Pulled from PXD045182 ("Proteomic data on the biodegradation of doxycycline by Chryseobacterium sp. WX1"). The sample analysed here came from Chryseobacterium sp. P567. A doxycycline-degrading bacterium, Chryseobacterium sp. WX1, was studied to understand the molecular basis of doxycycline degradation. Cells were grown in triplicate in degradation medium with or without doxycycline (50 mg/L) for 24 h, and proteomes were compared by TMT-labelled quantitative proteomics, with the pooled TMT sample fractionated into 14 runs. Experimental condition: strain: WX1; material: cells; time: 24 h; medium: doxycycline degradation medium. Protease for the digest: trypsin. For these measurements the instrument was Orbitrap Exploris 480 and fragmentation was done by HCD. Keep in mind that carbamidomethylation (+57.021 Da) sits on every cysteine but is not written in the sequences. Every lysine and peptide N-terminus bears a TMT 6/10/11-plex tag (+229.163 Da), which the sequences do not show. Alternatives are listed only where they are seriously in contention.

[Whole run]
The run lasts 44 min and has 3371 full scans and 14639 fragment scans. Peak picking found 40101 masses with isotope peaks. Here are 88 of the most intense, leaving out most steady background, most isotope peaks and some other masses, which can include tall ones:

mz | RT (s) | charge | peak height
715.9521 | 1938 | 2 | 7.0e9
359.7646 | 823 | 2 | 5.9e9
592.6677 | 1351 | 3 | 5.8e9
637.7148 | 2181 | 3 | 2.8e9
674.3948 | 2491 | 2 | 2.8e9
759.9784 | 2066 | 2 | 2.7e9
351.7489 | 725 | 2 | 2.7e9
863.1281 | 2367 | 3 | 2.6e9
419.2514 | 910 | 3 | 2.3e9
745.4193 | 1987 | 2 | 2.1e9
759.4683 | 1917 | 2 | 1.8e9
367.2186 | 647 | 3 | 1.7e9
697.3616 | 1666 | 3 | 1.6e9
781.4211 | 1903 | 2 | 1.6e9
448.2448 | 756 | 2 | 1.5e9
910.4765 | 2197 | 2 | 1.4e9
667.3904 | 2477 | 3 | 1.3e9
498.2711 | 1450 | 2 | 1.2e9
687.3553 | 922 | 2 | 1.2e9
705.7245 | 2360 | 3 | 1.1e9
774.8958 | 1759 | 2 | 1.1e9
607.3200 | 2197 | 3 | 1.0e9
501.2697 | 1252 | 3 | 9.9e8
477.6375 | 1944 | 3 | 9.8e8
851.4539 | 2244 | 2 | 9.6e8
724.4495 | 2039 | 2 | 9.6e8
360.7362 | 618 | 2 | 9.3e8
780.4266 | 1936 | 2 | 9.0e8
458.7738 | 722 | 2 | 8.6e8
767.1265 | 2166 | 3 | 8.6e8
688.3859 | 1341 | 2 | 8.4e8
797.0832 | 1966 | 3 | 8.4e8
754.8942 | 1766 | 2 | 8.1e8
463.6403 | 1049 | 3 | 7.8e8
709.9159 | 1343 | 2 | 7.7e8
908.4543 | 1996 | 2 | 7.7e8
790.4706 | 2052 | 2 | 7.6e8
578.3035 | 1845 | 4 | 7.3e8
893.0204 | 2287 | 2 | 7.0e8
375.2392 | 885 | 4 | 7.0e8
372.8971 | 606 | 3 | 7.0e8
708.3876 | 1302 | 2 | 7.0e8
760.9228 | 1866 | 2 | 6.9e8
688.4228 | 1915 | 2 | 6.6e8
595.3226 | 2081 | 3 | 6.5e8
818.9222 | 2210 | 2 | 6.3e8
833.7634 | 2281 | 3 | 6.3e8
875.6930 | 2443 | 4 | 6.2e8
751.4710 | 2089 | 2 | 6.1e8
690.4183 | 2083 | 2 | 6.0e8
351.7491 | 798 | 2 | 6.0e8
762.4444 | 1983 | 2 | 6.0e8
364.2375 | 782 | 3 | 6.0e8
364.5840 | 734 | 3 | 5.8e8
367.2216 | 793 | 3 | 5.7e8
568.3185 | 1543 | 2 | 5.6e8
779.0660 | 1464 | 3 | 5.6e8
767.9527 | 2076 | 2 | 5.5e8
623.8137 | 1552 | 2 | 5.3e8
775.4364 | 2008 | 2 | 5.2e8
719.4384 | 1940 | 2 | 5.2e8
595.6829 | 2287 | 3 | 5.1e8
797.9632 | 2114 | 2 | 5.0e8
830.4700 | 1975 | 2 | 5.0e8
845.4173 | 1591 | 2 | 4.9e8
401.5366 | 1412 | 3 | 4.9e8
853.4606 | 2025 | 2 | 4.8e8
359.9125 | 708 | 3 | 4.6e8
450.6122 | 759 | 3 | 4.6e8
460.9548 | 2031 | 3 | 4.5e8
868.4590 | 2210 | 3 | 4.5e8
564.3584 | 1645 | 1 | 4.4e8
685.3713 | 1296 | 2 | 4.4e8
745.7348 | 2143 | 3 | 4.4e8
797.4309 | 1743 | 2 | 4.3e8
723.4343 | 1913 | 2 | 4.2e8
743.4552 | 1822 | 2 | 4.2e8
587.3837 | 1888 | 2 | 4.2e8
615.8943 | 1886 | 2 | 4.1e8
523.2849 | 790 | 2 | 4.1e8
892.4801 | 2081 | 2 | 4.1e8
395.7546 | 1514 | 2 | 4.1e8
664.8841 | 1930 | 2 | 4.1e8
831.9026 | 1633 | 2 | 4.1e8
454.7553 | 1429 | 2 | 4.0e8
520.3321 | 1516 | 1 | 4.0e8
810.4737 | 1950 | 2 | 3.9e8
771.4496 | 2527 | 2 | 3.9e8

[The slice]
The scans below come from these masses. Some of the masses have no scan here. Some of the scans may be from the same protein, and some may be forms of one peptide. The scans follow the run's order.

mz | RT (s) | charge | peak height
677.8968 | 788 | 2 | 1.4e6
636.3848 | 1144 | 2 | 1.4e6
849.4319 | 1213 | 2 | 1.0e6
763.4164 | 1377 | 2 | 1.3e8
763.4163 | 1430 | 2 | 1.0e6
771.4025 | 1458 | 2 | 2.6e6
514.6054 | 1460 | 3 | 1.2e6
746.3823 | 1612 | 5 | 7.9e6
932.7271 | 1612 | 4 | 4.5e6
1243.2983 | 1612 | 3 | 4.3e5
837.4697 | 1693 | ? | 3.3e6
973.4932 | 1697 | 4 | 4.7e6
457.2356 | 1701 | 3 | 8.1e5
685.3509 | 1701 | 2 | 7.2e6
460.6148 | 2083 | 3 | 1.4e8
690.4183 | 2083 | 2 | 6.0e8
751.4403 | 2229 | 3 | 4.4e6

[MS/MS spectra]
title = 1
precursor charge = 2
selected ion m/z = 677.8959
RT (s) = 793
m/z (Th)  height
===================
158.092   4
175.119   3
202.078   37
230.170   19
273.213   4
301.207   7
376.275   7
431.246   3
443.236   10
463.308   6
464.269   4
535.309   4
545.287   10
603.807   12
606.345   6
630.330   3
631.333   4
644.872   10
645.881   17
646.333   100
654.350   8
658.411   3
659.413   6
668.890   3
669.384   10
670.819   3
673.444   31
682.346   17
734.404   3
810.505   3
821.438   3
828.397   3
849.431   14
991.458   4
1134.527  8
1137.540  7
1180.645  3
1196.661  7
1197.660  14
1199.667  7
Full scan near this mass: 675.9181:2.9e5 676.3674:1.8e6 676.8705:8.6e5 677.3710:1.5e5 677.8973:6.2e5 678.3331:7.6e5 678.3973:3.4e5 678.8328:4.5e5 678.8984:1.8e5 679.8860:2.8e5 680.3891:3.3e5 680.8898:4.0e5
Suggested sequence: NSNHPLSK, very high, 98%
Source protein: HAD family hydrolase (EG352_13680, A0AAD0YY06, Chryseobacterium indologenes)
Annotation: 376.275: y1, 463.308: y2, 673.444: y4, 810.505: y5, 431.246: b2, 545.287: b3, 682.346: b4, 654.350: a4, 668.890: precursor-H2O++, 669.384: precursor-NH3++, 230.170: cleaved tag

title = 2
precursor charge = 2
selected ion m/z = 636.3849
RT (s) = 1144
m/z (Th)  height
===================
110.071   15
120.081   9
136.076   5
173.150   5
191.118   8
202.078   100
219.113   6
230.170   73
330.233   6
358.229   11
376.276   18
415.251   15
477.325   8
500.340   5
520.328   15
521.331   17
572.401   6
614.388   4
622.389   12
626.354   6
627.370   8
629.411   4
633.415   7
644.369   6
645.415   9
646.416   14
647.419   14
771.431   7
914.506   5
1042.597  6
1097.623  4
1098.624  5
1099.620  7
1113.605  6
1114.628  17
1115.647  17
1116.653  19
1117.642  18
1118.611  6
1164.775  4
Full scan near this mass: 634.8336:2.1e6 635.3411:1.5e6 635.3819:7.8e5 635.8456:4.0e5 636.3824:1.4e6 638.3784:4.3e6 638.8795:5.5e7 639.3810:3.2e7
Suggested sequence: not identified

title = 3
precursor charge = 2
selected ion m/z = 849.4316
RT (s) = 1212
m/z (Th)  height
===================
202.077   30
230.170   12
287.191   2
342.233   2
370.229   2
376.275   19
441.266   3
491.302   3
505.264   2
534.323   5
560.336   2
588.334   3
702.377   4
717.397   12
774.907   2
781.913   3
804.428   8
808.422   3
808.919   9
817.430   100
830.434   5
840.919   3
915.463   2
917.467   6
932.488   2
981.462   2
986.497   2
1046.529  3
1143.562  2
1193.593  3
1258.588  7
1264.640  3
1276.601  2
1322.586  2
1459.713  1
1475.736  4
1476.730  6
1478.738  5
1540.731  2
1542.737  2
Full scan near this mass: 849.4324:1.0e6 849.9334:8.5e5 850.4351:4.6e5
Suggested sequence: GM(+15.99)AFNQSPEDK, very high, 99%
Source protein: HAD family hydrolase (EG352_13680, A0AAD0YY06, Chryseobacterium indologenes)
Annotation: 376.275: y1, 491.302: y2, 717.397: y4, 804.428: y5, 932.488: y6, 1046.529: y7, 1193.593: y8, 1264.640: y9, 287.191: b1, 505.264: b3, 981.462: b7, 1322.586: b10, 915.463: y6-NH3, 370.229: b2-CH4SO, 441.266: b3-CH4SO, 588.334: b4-CH4SO, 702.377: b5-CH4SO, 830.434: b6-CH4SO, 917.467: b7-CH4SO, 1143.562: b9-CH4SO, 1258.588: b10-CH4SO, 817.430: precursor-CH4SO++, 840.919: precursor-NH3++, 230.170: cleaved tag

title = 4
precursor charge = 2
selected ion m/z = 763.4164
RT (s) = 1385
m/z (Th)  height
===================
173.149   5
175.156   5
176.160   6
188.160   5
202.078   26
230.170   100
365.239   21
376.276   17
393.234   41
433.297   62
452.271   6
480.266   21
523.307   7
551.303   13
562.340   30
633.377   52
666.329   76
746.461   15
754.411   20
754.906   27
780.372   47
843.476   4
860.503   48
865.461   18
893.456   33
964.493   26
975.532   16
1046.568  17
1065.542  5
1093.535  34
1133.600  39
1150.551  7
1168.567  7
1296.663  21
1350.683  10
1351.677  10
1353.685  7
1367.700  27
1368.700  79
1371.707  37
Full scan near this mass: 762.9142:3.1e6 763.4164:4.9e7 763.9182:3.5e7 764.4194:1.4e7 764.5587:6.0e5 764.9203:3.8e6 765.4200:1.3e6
Suggested sequence: YSADNIAEGK, very high, 99%
Source protein: C-type cytochrome (EU348_13255, A0A411DP69, Chryseobacterium indologenes)
Annotation: 376.276: y1, 433.297: y2, 562.340: y3, 633.377: y4, 746.461: y5, 860.503: y6, 975.532: y7, 1046.568: y8, 1133.600: y9, 393.234: b1, 480.266: b2, 551.303: b3, 666.329: b4, 780.372: b5, 893.456: b6, 964.493: b7, 1093.535: b8, 1150.551: b9, 843.476: y6-NH3, 365.239: a1, 452.271: a2, 523.307: a3, 865.461: a6, 1065.542: a8, 754.411: precursor-H2O++, 754.906: precursor-NH3++, 230.170: cleaved tag

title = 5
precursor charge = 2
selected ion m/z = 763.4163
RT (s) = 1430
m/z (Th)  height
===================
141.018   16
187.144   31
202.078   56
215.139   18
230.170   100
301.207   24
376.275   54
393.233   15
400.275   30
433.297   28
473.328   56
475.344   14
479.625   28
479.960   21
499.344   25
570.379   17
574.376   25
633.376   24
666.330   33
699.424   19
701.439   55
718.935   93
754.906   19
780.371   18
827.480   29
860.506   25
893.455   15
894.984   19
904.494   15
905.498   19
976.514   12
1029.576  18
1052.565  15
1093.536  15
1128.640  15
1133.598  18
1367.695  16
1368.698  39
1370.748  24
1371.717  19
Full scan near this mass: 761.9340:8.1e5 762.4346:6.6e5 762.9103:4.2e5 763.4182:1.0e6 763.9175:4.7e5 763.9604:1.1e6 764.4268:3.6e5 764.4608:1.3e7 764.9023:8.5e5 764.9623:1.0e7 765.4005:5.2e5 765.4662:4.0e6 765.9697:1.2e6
Same precursor as scan 4. Shared peaks include scan 4's b5, b6, b8, y1, y2, y4, y6 and y9.
Suggested sequence: YSADNIAEGK, very high, 99%
Source protein: C-type cytochrome (EU348_13255, A0A411DP69, Chryseobacterium indologenes)
Annotation: 376.275: y1, 433.297: y2, 633.376: y4, 860.506: y6, 1133.598: y9, 393.233: b1, 666.330: b4, 780.371: b5, 893.455: b6, 1093.536: b8, 754.906: precursor-NH3++, 230.170: cleaved tag

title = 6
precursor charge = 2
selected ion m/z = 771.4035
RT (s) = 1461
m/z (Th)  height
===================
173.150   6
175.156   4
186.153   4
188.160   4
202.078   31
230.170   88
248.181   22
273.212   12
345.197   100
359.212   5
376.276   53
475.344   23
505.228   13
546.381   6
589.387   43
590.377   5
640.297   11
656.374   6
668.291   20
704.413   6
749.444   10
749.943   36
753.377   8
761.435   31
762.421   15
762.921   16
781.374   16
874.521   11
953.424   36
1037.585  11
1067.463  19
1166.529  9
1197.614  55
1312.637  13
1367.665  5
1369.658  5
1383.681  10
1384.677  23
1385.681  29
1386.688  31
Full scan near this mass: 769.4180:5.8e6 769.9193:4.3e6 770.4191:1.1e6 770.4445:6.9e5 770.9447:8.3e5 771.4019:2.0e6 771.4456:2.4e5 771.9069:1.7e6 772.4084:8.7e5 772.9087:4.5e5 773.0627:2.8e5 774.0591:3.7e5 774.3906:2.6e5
Suggested sequence: N(+0.98)CYIGDNVK, very high, 99%
Source protein: Glucose-1-phosphate adenylyltransferase (EU348_07535, A0A411DL60, Chryseobacterium indologenes)
Annotation: 376.276: y1, 475.344: y2, 589.387: y3, 704.413: y4, 761.435: y5, 874.521: y6, 1037.585: y7, 1197.614: y8, 345.197: b1, 505.228: b2, 668.291: b3, 781.374: b4, 953.424: b6, 1067.463: b7, 1166.529: b8, 640.297: a3, 753.377: a4, 230.170: cleaved tag

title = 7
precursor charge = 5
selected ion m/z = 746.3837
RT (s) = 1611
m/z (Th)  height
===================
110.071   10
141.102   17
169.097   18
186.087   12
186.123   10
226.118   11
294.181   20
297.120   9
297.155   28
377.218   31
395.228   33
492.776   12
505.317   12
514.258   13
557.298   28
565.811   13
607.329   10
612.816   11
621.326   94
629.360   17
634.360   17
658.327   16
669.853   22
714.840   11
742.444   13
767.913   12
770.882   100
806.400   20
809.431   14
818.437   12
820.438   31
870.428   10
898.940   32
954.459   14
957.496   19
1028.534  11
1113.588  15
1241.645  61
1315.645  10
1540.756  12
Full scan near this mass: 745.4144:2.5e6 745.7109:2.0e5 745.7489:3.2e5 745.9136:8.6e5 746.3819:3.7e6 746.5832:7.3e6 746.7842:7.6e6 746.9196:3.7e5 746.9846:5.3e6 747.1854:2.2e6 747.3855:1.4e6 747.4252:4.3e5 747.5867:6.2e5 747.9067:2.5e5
Suggested sequence: VYHINQEQPPVTPAQGGAAPQGTEAHWEKE, very high, 99%
Source protein: C-type cytochrome (EU348_13255, A0A411DP69, Chryseobacterium indologenes)
Annotation: 505.317: y2, 634.360: y3, 820.438: y4, 957.496: y5, 1028.534: y6, 1315.645: y9, 658.327: y9++, 1540.756: y11, 770.882: y11++, 514.258: y11+++, 806.400: y12++, 870.428: y14++, 898.940: y15++, 629.360: b3, 742.444: b4, 492.776: b6++, 1113.588: b7, 557.298: b7++, 1241.645: b8, 621.326: b8++, 669.853: b9++, 767.913: b11++, 818.437: b12++, 954.459: y16-NH3++, 612.816: b8-NH3++, 809.431: b12-H2O++, 141.102: PA-CO internal, 169.097: PA internal, 186.087: QG internal, 226.118: QP internal, 294.181: PPV internal, 297.155: PAQ internal, 395.228: PPVT internal, 110.071: H immonium

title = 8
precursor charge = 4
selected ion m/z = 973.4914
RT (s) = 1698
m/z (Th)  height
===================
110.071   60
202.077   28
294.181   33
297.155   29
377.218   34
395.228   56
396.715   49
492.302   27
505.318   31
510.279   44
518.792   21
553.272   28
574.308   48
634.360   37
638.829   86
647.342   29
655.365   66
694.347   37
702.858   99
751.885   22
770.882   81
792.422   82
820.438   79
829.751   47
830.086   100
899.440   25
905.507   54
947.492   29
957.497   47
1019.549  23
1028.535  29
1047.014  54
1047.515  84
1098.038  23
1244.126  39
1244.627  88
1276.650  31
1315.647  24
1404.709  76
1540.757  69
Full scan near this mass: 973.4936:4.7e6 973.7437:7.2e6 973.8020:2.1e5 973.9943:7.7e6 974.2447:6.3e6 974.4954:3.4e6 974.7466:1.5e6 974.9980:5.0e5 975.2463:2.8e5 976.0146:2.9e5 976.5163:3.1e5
Compared with scan 7, this peptide measures about 163.05 Da heavier. The peaks in common include scan 7's y2, y3, y4, y5, y6, y9, y11 and y11++. Shifted by that mass, divided by the ion's charge: scan 7's b3 to 792.422 (b4 here), b4 to 905.507 (b5 here), b6++ to 574.308 (b7++ here), b7 to 1276.650 (b8 here), b7++ to 638.829 (b8++ here).
Suggested sequence: YVYHINQEQPPVTPAQGGAAPQGTEAHWEKE, very high, 99%
Source protein: C-type cytochrome (EU348_13255, A0A411DP69, Chryseobacterium indologenes)
Annotation: 505.318: y2, 634.360: y3, 820.438: y4, 957.497: y5, 1028.535: y6, 1315.647: y9, 1540.757: y11, 770.882: y11++, 1047.014: y18++, 1244.126: y22++, 829.751: y22+++, 492.302: b2, 655.365: b3, 792.422: b4, 396.715: b4++, 905.507: b5, 1019.549: b6, 510.279: b6++, 574.308: b7++, 1276.650: b8, 638.829: b8++, 1404.709: b9, 702.858: b9++, 694.347: b9-NH3++, 294.181: PPV internal, 297.155: PAQ internal, 395.228: PPVT internal, 110.071: H immonium, 830.086: y22+++ M+1, 1047.515: y18++ M+1, 1244.627: y22++ M+1

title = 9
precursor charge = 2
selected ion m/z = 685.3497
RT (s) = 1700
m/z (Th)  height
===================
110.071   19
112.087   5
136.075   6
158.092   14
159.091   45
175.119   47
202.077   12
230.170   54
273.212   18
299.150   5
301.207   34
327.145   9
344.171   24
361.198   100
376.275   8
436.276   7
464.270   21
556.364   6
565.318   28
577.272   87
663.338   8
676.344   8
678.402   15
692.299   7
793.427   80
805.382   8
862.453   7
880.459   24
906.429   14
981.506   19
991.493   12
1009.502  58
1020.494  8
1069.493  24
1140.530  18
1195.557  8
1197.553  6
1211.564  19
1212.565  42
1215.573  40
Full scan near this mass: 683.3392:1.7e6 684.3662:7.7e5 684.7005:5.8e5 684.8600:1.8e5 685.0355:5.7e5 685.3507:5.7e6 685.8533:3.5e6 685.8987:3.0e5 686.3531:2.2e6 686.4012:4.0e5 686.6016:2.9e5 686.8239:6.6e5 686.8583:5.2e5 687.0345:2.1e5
Suggested sequence: AYTLDSEWR, very high, 99%
Source protein: SnoaL-like domain-containing protein (SAMN05421785_1053, A0A1N7NQB8, Chryseobacterium gambrini)
Annotation: 175.119: y1, 361.198: y2, 577.272: y4, 692.299: y5, 805.382: y6, 906.429: y7, 1069.493: y8, 301.207: b1, 464.270: b2, 565.318: b3, 678.402: b4, 793.427: b5, 880.459: b6, 1009.502: b7, 158.092: y1-NH3, 344.171: y2-NH3, 862.453: b6-H2O, 991.493: b7-H2O, 273.212: a1, 436.276: a2, 981.506: a7, 676.344: precursor-H2O++, 112.087: R-NH3 immonium, 136.075: Y immonium, 159.091: W immonium, 230.170: cleaved tag

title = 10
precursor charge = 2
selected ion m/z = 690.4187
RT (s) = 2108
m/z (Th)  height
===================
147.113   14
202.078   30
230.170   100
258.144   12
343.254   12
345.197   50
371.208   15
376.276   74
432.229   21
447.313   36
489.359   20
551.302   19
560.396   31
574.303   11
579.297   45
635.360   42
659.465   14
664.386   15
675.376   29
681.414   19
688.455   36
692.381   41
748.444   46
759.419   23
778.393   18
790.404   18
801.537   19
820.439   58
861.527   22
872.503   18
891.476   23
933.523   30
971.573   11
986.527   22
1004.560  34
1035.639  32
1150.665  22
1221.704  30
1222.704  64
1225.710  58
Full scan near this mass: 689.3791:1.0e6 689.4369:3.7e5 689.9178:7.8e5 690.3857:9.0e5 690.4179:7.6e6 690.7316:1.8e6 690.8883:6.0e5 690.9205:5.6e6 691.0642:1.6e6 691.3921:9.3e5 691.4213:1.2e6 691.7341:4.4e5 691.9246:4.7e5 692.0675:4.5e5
Suggested sequence: DSFIQLAK, high, 90%
Source protein: Branched-chain-amino-acid aminotransferase (EU348_21215, A0A411DT64, Chryseobacterium indologenes)
Annotation: 376.276: y1, 447.313: y2, 560.396: y3, 688.455: y4, 801.537: y5, 1035.639: y7, 345.197: b1, 432.229: b2, 579.297: b3, 692.381: b4, 820.439: b5, 933.523: b6, 1004.560: b7, 551.302: a3, 664.386: a4, 681.414: precursor-H2O++, 230.170: cleaved tag

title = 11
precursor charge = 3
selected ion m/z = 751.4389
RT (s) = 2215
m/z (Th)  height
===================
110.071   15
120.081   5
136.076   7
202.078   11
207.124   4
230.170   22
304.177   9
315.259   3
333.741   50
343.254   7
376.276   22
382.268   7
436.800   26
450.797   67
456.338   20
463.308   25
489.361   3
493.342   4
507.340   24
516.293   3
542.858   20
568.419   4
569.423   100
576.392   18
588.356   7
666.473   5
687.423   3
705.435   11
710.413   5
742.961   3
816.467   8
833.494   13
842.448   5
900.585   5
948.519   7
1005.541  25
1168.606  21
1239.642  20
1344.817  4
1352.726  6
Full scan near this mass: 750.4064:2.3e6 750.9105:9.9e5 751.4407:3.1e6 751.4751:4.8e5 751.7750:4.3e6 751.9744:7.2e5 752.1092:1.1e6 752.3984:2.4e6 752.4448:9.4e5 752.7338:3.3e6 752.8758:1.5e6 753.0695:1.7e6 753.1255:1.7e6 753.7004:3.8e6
Suggested sequence: LIIPPHLAYGDQEISK, very high, 99%
Source protein: Peptidyl-prolyl cis-trans isomerase (EU348_14730, A0A411DPS7, Chryseobacterium indologenes)
Annotation: 376.276: y1, 463.308: y2, 576.392: y3, 705.435: y4, 833.494: y5, 948.519: y6, 1005.541: y7, 1168.606: y8, 1239.642: y9, 1352.726: y10, 842.448: y13++, 343.254: b1, 456.338: b2, 569.423: b3, 666.473: b4, 900.585: b6, 450.797: b6++, 507.340: b7++, 542.858: b8++, 710.413: b11++, 687.423: y4-H2O, 816.467: y5-NH3, 315.259: a1, 516.293: PPHLA internal, 110.071: H immonium, 136.076: Y immonium, 230.170: cleaved tag

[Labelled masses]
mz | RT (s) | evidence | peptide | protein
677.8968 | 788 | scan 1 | NSNHPLSK | HAD family hydrolase (A0AAD0YY06)
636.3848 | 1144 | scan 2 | unlabelled | -
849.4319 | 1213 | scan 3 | GM(+15.99)AFNQSPEDK | HAD family hydrolase (A0AAD0YY06)
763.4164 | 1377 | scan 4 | YSADNIAEGK | C-type cytochrome (A0A411DP69)
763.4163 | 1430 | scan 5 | YSADNIAEGK | C-type cytochrome (A0A411DP69)
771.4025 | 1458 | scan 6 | N(+0.98)CYIGDNVK | Glucose-1-phosphate adenylyltransferase (A0A411DL60)
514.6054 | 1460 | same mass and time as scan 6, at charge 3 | N(+0.98)CYIGDNVK | Glucose-1-phosphate adenylyltransferase (A0A411DL60)
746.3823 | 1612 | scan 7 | VYHINQEQPPVTPAQGGAAPQGTEAHWEKE | C-type cytochrome (A0A411DP69)
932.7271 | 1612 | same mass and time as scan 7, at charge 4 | VYHINQEQPPVTPAQGGAAPQGTEAHWEKE | C-type cytochrome (A0A411DP69)
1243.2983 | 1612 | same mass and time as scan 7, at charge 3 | VYHINQEQPPVTPAQGGAAPQGTEAHWEKE | C-type cytochrome (A0A411DP69)
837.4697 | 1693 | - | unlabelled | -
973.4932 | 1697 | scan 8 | YVYHINQEQPPVTPAQGGAAPQGTEAHWEKE | C-type cytochrome (A0A411DP69)
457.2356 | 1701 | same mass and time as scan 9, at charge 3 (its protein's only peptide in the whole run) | AYTLDSEWR | SnoaL-like domain-containing protein (A0A1N7NQB8) (rests on one peptide)
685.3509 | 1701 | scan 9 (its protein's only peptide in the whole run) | AYTLDSEWR | SnoaL-like domain-containing protein (A0A1N7NQB8) (rests on one peptide)
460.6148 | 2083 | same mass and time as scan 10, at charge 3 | DSFIQLAK | Branched-chain-amino-acid aminotransferase (A0A411DT64)
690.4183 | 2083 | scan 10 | DSFIQLAK | Branched-chain-amino-acid aminotransferase (A0A411DT64)
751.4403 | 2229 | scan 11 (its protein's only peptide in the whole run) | LIIPPHLAYGDQEISK | Peptidyl-prolyl cis-trans isomerase (A0A411DPS7) (rests on one peptide)

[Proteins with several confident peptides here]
- Scans 1 and 3: 2 peptides of HAD family hydrolase (EG352_13680, A0AAD0YY06, Chryseobacterium indologenes). These scans cover residues 532-539 and 650-660 of its 792 residues.
- Scans 4, 5, 7 and 8: 3 peptides of C-type cytochrome (EU348_13255, A0A411DP69, Chryseobacterium indologenes). These scans cover residues 180-189 and 263-293 of its 293 residues.